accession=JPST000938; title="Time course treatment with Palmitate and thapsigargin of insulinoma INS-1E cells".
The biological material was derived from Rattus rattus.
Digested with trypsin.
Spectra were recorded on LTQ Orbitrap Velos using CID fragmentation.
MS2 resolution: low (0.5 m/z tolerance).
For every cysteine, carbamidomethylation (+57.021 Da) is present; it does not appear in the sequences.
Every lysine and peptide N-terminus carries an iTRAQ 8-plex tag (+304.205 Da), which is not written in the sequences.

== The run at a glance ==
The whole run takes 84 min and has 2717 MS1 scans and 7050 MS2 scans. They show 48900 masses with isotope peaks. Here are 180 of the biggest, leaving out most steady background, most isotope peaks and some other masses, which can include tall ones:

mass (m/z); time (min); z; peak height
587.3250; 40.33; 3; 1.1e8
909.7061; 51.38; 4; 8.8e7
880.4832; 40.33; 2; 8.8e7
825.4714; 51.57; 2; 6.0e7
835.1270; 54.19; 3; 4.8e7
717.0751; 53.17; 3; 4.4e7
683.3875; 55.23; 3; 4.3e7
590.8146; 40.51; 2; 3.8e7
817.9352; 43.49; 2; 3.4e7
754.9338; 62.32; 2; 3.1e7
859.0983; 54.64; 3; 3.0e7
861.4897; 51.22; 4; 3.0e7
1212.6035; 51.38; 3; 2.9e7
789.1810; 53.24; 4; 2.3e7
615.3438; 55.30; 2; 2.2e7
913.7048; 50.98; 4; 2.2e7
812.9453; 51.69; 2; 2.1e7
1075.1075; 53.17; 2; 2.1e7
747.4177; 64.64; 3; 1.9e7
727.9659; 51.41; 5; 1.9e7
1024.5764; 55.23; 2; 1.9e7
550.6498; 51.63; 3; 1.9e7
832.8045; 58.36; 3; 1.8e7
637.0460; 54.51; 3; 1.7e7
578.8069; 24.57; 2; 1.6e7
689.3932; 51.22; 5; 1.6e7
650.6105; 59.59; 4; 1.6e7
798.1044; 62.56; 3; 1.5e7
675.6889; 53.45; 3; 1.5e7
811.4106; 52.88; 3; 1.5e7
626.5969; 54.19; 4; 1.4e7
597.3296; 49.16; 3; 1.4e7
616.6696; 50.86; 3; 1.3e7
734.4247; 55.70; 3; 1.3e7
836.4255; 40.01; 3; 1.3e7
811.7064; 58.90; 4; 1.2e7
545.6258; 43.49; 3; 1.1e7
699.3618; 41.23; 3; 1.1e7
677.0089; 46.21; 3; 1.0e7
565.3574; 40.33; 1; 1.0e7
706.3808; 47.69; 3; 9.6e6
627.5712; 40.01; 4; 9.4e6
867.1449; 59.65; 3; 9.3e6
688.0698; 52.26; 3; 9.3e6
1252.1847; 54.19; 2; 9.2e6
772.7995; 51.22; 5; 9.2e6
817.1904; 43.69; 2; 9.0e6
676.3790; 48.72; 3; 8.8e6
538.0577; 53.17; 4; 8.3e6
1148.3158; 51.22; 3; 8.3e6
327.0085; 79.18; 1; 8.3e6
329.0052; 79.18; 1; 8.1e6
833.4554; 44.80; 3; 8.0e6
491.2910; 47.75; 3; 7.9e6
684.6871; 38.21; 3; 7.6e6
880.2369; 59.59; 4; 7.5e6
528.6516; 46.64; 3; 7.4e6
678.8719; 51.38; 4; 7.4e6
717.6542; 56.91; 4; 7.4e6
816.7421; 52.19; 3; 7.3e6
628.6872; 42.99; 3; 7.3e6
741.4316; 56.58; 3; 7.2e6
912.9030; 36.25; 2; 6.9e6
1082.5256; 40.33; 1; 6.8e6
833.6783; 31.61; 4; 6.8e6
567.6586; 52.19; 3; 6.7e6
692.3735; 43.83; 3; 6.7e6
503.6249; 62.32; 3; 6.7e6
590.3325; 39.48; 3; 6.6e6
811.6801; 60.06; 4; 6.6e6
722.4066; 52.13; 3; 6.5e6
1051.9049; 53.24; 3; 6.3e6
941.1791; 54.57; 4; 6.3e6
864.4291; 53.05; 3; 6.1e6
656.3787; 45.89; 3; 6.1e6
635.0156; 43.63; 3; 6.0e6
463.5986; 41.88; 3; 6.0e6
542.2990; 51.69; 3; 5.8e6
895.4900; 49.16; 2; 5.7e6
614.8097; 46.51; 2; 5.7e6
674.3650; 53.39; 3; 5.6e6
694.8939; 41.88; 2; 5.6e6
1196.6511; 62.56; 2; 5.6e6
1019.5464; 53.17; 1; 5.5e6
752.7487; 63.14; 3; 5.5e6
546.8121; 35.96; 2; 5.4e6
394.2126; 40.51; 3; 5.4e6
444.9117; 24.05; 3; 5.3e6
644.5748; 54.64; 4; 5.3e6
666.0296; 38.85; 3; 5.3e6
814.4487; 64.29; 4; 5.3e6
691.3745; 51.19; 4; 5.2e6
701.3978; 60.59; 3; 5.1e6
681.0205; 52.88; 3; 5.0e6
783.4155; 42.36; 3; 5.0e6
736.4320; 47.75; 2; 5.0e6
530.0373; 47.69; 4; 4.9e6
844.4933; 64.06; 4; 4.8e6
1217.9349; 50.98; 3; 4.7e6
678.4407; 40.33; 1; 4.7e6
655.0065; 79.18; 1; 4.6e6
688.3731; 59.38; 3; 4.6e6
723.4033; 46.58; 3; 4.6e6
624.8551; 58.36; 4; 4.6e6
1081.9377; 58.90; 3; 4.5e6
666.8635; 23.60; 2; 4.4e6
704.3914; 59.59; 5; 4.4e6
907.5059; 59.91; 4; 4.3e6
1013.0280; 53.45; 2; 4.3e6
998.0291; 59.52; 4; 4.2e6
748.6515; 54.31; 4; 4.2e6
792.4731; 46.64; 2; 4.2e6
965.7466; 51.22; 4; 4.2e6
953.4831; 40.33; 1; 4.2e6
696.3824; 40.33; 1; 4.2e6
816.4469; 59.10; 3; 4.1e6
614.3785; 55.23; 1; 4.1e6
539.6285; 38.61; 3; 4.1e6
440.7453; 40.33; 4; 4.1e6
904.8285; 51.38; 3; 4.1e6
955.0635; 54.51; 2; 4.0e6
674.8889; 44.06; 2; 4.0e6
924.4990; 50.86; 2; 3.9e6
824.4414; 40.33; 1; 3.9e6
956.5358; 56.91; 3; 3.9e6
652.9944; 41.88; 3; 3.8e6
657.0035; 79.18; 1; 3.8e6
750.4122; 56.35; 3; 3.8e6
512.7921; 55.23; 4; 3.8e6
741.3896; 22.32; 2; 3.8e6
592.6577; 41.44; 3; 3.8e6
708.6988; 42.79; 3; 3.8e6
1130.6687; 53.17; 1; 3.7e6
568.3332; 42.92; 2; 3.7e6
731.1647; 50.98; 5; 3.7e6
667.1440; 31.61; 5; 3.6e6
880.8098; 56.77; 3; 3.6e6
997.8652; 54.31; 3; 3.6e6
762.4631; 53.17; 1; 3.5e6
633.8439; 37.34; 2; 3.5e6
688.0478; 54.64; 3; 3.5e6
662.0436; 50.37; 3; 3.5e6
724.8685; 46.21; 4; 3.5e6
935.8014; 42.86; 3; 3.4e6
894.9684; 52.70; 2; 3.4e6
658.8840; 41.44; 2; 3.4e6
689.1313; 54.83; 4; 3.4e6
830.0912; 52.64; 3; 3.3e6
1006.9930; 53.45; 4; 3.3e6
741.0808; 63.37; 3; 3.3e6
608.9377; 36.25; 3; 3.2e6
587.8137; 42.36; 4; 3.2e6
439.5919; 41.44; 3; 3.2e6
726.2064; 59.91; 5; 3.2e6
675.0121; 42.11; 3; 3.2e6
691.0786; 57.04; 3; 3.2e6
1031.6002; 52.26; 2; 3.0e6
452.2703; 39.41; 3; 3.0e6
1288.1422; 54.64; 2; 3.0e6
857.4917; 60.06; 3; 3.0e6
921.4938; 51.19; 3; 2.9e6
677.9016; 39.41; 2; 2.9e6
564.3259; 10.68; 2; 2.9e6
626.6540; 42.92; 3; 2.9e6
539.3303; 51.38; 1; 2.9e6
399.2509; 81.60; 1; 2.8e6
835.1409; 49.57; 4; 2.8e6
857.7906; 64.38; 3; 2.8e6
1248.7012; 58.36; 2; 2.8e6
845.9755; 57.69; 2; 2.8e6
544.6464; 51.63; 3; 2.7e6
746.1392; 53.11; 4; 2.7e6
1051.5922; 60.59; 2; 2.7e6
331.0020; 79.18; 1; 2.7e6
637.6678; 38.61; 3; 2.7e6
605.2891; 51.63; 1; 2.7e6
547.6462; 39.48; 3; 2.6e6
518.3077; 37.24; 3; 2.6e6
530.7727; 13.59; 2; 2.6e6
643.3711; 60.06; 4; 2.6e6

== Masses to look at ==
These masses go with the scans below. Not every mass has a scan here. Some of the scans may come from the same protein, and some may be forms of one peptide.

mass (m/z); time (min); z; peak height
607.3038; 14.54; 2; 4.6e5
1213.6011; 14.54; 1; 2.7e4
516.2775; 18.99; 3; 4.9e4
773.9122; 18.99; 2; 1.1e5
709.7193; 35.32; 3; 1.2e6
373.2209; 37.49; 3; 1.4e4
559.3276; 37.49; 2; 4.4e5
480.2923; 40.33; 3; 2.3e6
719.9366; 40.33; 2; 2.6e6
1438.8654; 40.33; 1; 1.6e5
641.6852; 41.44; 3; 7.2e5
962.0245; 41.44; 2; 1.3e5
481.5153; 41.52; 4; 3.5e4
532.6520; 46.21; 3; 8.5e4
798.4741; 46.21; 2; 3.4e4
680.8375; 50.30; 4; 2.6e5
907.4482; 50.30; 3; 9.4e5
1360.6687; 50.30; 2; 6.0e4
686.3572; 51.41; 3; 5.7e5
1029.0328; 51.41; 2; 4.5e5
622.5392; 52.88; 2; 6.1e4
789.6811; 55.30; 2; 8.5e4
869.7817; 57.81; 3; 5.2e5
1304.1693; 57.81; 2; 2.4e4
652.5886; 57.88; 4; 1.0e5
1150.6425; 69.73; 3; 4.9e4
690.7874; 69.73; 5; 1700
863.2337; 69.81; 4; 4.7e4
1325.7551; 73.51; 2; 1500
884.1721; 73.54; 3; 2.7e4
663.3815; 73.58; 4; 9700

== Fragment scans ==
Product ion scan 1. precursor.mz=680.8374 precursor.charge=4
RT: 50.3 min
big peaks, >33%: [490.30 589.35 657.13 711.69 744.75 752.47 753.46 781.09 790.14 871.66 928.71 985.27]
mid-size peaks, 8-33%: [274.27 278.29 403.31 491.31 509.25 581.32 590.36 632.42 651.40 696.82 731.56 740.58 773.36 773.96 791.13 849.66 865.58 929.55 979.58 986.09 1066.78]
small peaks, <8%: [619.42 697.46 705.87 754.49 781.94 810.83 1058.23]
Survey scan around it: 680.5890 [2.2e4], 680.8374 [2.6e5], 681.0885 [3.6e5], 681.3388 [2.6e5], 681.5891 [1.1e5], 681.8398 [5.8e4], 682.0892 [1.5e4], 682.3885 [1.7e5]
Putative peptide: SAEREEQEESVYNLYVSEVR 0.99
Matched peaks: y2 at 274.27; y3 at 403.31; y4 at 490.30; y5 at 589.35; y6 at 752.47; y7 at 865.58; y8 at 979.58; b8^2+ at 632.42; b9^2+ at 696.82; b10^2+ at 740.58; b11^2+ at 790.14; b12^2+ at 871.66; b13^2+ at 928.71; b14^2+ at 985.27; b15^2+ at 1066.78; b11-18^2+ at 781.09; b10-18^2+ or b4-17 at 731.56; y4 M+1 at 491.31; y5 M+1 at 590.36; y6 M+1 at 753.46

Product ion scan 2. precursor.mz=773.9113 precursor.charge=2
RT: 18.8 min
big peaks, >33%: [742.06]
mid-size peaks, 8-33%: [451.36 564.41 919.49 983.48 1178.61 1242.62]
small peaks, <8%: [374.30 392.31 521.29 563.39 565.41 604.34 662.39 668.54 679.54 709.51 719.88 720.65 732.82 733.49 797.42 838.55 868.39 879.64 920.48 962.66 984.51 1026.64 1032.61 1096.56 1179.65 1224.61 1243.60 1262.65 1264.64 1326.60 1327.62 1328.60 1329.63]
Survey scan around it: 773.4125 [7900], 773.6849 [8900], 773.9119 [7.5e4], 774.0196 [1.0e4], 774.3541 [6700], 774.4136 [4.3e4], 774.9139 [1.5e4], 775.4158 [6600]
Putative peptide: SEM(ox)EADIK 0.99
Matched peaks: y1 at 451.36; y2 at 564.41; y3 at 679.54; y5 at 879.64; y6 at 1026.64; b1 at 392.31; b2 at 521.29; b4 at 797.42; b5 at 868.39; b6 at 983.48; b7 at 1096.56; y4-17 at 733.49; y2 M+1 at 565.41; b6 M+1 at 984.51

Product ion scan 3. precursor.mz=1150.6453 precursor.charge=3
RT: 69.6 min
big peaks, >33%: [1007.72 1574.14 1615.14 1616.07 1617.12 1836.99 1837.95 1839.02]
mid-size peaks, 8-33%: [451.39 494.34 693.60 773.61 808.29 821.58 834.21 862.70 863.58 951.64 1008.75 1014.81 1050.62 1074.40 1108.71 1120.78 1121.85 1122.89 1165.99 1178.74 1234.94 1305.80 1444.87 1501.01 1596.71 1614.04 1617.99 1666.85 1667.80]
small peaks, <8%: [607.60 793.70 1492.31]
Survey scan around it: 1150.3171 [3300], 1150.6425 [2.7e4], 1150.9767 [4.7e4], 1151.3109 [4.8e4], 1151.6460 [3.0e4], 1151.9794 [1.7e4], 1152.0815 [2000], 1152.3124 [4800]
Putative peptide: LLNQLQYCEEAGIPLVAIIGEQELK 0.90
Matched peaks: y1 at 451.39; y3 at 693.60; y4 at 821.58; y6 at 1007.72; y7 at 1120.78; y12 at 1614.04; b4 at 773.61; b6 at 1014.81; b11 at 1666.85; b11^2+ at 834.21; b12^2+ at 862.70; b13 at 1836.99; b18^2+ at 1165.99; y6 M+1 at 1008.75; y7 M+1 at 1121.85; b11 M+1 at 1667.80

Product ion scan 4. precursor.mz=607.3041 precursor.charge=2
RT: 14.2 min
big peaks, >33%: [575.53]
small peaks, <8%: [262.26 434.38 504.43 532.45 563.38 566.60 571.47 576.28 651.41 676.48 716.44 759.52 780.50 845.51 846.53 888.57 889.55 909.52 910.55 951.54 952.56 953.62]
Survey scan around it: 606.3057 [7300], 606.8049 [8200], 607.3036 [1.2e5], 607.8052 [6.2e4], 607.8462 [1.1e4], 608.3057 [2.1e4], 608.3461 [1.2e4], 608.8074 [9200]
Putative peptide: EELM(ox)ESR 0.90
Matched peaks: y2 at 262.26; b1 at 434.38; b2 at 563.38; b3 at 676.48; b5 at 952.56; b5 M+1 at 953.62

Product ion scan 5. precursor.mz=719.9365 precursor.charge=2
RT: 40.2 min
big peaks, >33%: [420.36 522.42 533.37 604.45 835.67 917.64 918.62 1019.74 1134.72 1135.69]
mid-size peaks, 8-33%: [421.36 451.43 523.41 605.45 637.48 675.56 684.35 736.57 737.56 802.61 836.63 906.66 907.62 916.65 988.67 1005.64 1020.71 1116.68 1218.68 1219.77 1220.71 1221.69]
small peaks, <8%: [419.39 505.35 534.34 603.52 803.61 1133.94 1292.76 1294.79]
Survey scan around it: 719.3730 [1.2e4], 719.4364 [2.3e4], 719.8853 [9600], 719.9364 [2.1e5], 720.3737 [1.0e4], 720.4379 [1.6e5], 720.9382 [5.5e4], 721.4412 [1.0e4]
Putative peptide: DLAVVDAK 0.99
Matched peaks: y1 at 451.43; y2 at 522.42; y3 at 637.48; y4 at 736.57; y5 at 835.67; y6 at 906.66; y7 at 1019.74; b1 at 420.36; b2 at 533.37; b3 at 604.45; b5 at 802.61; b6 at 917.64; b7 at 988.67; a4 at 675.56; b1 M+1 at 421.36; y2 M+1 at 523.41; b2 M+1 at 534.34; b3 M+1 at 605.45; y4 M+1 at 737.56; b5 M+1 at 803.61; y5 M+1 at 836.63; y6 M+1 at 907.62; b6 M+1 at 918.62; y7 M+1 at 1020.71

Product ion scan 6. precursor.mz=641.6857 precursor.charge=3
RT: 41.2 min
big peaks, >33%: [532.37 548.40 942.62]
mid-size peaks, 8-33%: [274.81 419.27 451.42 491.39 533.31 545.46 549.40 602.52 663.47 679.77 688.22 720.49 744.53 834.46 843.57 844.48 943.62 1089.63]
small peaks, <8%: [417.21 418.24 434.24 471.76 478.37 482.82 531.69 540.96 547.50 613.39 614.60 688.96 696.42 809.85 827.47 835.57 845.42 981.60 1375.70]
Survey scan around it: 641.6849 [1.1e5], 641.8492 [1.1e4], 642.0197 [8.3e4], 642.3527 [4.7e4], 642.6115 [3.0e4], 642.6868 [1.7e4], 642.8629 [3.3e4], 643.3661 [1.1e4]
Putative peptide: NLPDVVM(ox)NGDPK 0.99
Matched peaks: y1 at 451.42; y2 at 548.40; y2^2+ at 274.81; y3 at 663.47; y4 at 720.49; y5 at 834.46; y6 at 981.60; y6^2+ at 491.39; y7^2+ at 540.96; y10^2+ at 696.42; b1 at 419.27; b2 at 532.37; b4 at 744.53; b5 at 843.57; b6 at 942.62; b6^2+ at 471.76; b7 at 1089.63; b7^2+ at 545.46; b8^2+ at 602.52; b10 at 1375.70; b10^2+ or y10-17^2+ at 688.22; b2 M+1 at 533.31; y2 M+1 at 549.40; y5 M+1 at 835.57; b6 M+1 at 943.62

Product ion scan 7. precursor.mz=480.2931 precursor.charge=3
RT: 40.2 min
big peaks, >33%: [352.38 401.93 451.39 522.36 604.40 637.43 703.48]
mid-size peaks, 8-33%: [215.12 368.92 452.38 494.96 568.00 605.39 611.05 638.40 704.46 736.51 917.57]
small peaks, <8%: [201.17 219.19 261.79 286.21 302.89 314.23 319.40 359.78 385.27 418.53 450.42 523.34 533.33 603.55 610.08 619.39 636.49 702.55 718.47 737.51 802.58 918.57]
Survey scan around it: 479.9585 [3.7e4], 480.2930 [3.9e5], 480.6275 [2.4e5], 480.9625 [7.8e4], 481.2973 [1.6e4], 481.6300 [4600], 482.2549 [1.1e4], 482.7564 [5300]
Same neutral mass as scan 5, at another charge and at about the same time. The peaks in common include that scan's b2, b3, b5, b6, y1, y2, y3 and y4.
Putative peptide: DLAVVDAK 0.99
Matched peaks: y1 at 451.39; y2 at 522.36; y2^2+ at 261.79; y3 at 637.43; y3^2+ at 319.40; y4 at 736.51; y4^2+ at 368.92; y5^2+ at 418.53; b2 at 533.33; b3 at 604.40; b4 at 703.48; b4^2+ at 352.38; b5 at 802.58; b5^2+ at 401.93; b6 at 917.57; b7^2+ at 494.96; y3-18 at 619.39; y4-18 at 718.47; y4-18^2+ at 359.78; b6-18^2+ at 450.42; y1 M+1 at 452.38; y2 M+1 at 523.34; b3 M+1 at 605.39; y3 M+1 at 638.40; b4 M+1 at 704.46; y4 M+1 at 737.51; b6 M+1 at 918.57

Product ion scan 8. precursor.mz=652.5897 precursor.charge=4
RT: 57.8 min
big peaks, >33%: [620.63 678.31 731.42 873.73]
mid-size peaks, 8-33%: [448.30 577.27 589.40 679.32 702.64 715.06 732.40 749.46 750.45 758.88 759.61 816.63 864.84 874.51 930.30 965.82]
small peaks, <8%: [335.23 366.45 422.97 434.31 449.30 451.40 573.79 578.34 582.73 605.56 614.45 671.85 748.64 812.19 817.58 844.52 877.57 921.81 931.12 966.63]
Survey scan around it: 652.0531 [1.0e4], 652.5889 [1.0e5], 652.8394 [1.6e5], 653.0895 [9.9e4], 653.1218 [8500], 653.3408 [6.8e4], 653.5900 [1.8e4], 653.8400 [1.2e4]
Putative peptide: ESQVELREQIDNLATELCR 0.99
Matched peaks: y2 at 335.23; y3 at 448.30; y4 at 577.27; y5 at 678.31; y6 at 749.46; y12^2+ at 731.42; y15^3+ at 620.63; b1 at 434.31; b5 at 877.57; b7^2+ at 573.79; b9^2+ at 702.64; b10^2+ at 758.88; b11^2+ at 816.63; b12^2+ at 873.73; b14^2+ at 965.82; y7-18 at 844.52; b13^2+ or y15^2+ at 930.30; y3 M+1 at 449.30; y4 M+1 at 578.34; y5 M+1 at 679.32; y6 M+1 at 750.45

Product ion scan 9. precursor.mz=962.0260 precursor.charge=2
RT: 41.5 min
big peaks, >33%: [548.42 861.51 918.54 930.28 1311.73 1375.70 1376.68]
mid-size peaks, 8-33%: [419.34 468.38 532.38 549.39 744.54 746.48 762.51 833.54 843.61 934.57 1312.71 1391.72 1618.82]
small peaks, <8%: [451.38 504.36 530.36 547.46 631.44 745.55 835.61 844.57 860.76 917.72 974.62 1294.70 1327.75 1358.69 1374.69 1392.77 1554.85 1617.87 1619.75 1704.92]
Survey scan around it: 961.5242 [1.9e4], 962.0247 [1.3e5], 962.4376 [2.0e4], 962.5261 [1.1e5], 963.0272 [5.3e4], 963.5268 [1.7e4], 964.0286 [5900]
Same neutral mass as scan 6, at another charge and at about the same time. Shared peaks include scan 6's b1, b2, b4, b5, b10, y1 and y2.
Putative peptide: NLPDVVM(ox)NGDPK 0.99
Matched peaks: y1 at 451.38; y2 at 548.42; y9 at 1294.70; y10 at 1391.72; b1 at 419.34; b2 at 532.38; b4 at 744.54; b5 at 843.61; b10 at 1375.70; y2-18 at 530.36; y10-17 at 1374.69; b10-17 at 1358.69; a2 at 504.36; y2 M+1 at 549.39; b4 M+1 at 745.55; b5 M+1 at 844.57; b10 M+1 at 1376.68; y10 M+1 at 1392.77

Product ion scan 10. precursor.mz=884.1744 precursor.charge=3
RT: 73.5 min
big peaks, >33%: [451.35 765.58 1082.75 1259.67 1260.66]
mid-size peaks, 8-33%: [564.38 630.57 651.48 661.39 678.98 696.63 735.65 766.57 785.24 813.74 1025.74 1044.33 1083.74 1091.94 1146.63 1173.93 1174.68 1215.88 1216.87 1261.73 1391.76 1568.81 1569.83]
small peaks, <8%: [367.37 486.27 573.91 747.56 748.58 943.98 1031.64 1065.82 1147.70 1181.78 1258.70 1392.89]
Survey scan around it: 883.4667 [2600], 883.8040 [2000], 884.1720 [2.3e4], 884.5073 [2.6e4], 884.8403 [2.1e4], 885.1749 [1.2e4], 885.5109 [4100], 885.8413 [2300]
Putative peptide: QLDPLCDIPLVGFINSLK 0.99
Matched peaks: y1 at 451.35; y2 at 564.38; y3 at 651.48; y4 at 765.58; y6 at 1025.74; y7 at 1082.75; y8 at 1181.78; y10 at 1391.76; y10^2+ at 696.63; b3 at 661.39; b6 at 1031.64; b7 at 1146.63; b7^2+ at 573.91; b8 at 1259.67; b8^2+ at 630.57; b9^2+ at 678.98; b10^2+ at 735.65; b11 at 1568.81; b11^2+ at 785.24; b12^2+ at 813.74; b14^2+ at 943.98; b16^2+ at 1044.33; y4-18 at 747.56; y4 M+1 at 766.57; y7 M+1 at 1083.74; b7 M+1 at 1147.70; b8 M+1 at 1260.66; y10 M+1 at 1392.89; b11 M+1 at 1569.83

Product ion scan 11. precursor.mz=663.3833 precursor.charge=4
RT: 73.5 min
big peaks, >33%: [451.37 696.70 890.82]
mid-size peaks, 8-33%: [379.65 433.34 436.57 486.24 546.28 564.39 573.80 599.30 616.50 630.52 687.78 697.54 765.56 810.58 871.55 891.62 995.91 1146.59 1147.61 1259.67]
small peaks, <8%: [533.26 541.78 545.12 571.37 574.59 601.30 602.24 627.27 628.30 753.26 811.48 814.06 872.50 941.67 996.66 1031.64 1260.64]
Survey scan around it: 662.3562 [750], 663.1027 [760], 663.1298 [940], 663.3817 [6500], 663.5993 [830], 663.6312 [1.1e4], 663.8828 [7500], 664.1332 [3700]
The same neutral mass as scan 10, at another charge and at about the same time. Recurring here: scan 10's b7, b7^2+, b8, b8^2+, y1, y2, y4 and y10^2+.
Putative peptide: QLDPLCDIPLVGFINSLK 0.99
Matched peaks: y1 at 451.37; y2 at 564.39; y4 at 765.56; y7^2+ at 541.78; y10^2+ at 696.70; y11^2+ at 753.26; y12^2+ at 810.58; y13^2+ at 890.82; y15^2+ at 995.91; b5 at 871.55; b6 at 1031.64; b7 at 1146.59; b7^2+ at 573.80; b8 at 1259.67; b8^2+ at 630.52; b1 or y1-18 at 433.34; b2 or y2-18 at 546.28; b5 M+1 at 872.50; b7 M+1 at 1147.61; b8 M+1 at 1260.64

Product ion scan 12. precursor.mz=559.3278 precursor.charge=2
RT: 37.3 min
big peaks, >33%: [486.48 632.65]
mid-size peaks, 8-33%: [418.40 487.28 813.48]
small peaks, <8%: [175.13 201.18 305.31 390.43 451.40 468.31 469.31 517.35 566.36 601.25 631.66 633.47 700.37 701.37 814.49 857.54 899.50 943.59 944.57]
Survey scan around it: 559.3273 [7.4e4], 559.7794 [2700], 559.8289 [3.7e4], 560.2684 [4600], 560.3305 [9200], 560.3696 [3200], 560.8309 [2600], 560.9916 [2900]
Putative peptide: LVDPVDR 0.99
Matched peaks: y1 at 175.13; y4 at 486.48; y6 at 700.37; b1 at 418.40; b2 at 517.35; b3 at 632.65; b6 at 943.59; b3 M+1 at 633.47; y6 M+1 at 701.37; b6 M+1 at 944.57

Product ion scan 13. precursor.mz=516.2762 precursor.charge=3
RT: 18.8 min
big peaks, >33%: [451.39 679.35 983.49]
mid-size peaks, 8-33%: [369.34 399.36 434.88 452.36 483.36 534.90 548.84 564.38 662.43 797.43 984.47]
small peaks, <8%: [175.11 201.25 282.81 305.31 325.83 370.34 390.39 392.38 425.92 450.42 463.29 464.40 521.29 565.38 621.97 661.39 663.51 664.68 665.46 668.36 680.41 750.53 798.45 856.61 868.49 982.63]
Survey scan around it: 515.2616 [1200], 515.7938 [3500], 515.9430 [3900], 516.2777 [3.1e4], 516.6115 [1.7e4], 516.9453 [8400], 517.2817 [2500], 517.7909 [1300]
The same neutral mass as scan 2, in a different charge state and at about the same time. Shared peaks include that scan's b1, b2, b4, b5, b6, y1, y2 and y3.
Putative peptide: SEM(ox)EADIK 0.99
Matched peaks: y1 at 451.39; y2 at 564.38; y2^2+ at 282.81; y3 at 679.35; y4 at 750.53; b1 at 392.38; b2 at 521.29; b3 at 668.36; b4 at 797.43; b4^2+ at 399.36; b5 at 868.49; b5^2+ at 434.88; b6 at 983.49; b7^2+ at 548.84; y3-18 at 661.39; y3-17 at 662.43; b4-18^2+ at 390.39; b5-18^2+ at 425.92; b6-18^2+ at 483.36; y1 M+1 at 452.36; y2 M+1 at 565.38; y3-17 M+1 at 663.51; y3 M+1 at 680.41; b4 M+1 at 798.45; b6 M+1 at 984.47

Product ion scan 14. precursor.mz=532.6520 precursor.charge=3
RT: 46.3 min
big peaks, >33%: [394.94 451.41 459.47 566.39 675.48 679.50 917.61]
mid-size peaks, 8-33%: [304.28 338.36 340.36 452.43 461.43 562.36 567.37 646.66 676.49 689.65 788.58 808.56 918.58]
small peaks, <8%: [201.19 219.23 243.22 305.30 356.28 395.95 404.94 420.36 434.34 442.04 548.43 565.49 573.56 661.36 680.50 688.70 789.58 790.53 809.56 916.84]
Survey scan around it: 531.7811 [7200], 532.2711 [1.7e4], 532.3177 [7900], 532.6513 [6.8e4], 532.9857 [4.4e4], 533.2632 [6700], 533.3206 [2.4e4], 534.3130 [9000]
Putative peptide: EQIIELDK 0.99
Matched peaks: y1 at 451.41; y2 at 566.39; y3 at 679.50; y3^2+ at 340.36; y4 at 808.56; y4^2+ at 404.94; y5^2+ at 461.43; b2 at 562.36; b3 at 675.48; b3^2+ at 338.36; b4 at 788.58; b4^2+ at 394.94; b5 at 917.61; b5^2+ at 459.47; y2-18 at 548.43; y1 M+1 at 452.43; y2 M+1 at 567.37; b3 M+1 at 676.49; y3 M+1 at 680.50; b4 M+1 at 789.58; y4 M+1 at 809.56; b5 M+1 at 918.58

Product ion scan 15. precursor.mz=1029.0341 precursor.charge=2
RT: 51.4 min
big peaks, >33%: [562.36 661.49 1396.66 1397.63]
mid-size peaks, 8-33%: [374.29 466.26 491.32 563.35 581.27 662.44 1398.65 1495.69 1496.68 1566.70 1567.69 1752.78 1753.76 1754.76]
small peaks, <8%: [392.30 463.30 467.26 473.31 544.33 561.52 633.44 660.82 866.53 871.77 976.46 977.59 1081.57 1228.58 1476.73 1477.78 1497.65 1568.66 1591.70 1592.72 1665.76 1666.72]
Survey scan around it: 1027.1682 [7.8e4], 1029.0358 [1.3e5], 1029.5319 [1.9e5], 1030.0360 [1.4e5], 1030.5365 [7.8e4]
Putative peptide: SVAVPAFSQGLDDYGAR 0.99
Matched peaks: y4 at 466.26; y5 at 581.27; y8 at 866.53; y10 at 1081.57; y11 at 1228.58; y13 at 1396.66; y14 at 1495.69; y15 at 1566.70; y16 at 1665.76; b1 at 392.30; b2 at 491.32; b3 at 562.36; b4 at 661.49; b12 at 1476.73; b13 at 1591.70; b2-18 at 473.31; b3-18 at 544.33; a2 at 463.30; a4 at 633.44; y4 M+1 at 467.26; b3 M+1 at 563.35; b4 M+1 at 662.44; y13 M+1 at 1397.63; y14 M+1 at 1496.68; y15 M+1 at 1567.69; b13 M+1 at 1592.72; y16 M+1 at 1666.72

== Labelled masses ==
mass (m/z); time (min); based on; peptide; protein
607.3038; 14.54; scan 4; EELM(ox)ESR; a variant or close relative of Lmnb1
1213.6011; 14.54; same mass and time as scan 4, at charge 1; EELM(ox)ESR; a variant or close relative of Lmnb1
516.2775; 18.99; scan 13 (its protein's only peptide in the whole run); SEM(ox)EADIK; Pals2 (rests on one peptide)
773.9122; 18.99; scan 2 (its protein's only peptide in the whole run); SEM(ox)EADIK; Pals2 (rests on one peptide)
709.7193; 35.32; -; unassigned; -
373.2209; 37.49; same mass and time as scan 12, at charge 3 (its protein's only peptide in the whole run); LVDPVDR; Mrpl24 (rests on one peptide)
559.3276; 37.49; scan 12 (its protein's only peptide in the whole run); LVDPVDR; Mrpl24 (rests on one peptide)
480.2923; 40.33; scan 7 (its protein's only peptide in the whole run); DLAVVDAK; Exoc1 (rests on one peptide)
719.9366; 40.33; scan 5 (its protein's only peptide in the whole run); DLAVVDAK; Exoc1 (rests on one peptide)
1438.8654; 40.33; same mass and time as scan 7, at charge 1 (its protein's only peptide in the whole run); DLAVVDAK; Exoc1 (rests on one peptide)
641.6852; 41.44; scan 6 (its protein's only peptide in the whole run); NLPDVVM(ox)NGDPK; Nfs1 (rests on one peptide)
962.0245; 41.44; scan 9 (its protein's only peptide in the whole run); NLPDVVM(ox)NGDPK; Nfs1 (rests on one peptide)
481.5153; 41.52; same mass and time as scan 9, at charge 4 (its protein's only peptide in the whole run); NLPDVVM(ox)NGDPK; Nfs1 (rests on one peptide)
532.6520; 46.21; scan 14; EQIIELDK; Dst
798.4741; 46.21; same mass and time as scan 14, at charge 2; EQIIELDK; Dst
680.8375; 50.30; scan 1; SAEREEQEESVYNLYVSEVR; Dst
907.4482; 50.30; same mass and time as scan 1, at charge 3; SAEREEQEESVYNLYVSEVR; Dst
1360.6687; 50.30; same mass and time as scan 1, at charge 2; SAEREEQEESVYNLYVSEVR; Dst
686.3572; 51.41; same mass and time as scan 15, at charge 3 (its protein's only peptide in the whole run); SVAVPAFSQGLDDYGAR; Baiap2 (rests on one peptide)
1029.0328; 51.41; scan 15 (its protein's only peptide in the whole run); SVAVPAFSQGLDDYGAR; Baiap2 (rests on one peptide)
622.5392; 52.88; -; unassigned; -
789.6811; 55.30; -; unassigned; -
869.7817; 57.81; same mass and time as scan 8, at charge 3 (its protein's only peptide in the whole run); ESQVELREQIDNLATELCR; Snapin (rests on one peptide)
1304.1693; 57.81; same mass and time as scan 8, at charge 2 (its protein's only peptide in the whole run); ESQVELREQIDNLATELCR; Snapin (rests on one peptide)
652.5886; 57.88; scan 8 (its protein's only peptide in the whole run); ESQVELREQIDNLATELCR; Snapin (rests on one peptide)
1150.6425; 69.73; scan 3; LLNQLQYCEEAGIPLVAIIGEQELK; Hars1
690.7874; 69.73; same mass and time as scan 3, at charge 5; LLNQLQYCEEAGIPLVAIIGEQELK; Hars1
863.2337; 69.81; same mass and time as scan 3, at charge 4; LLNQLQYCEEAGIPLVAIIGEQELK; Hars1
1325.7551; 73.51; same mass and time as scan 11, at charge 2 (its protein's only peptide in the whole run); QLDPLCDIPLVGFINSLK; Rrp9 (rests on one peptide)
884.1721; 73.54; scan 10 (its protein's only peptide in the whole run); QLDPLCDIPLVGFINSLK; Rrp9 (rests on one peptide)
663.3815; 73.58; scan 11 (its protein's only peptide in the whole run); QLDPLCDIPLVGFINSLK; Rrp9 (rests on one peptide)

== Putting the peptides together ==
- Scans 1 and 14: 2 peptides of Dystonin (Dst, A0A8I5ZQD4, Rattus norvegicus). These scans cover residues 1231-1250 and 6743-6750 of its 7701 residues.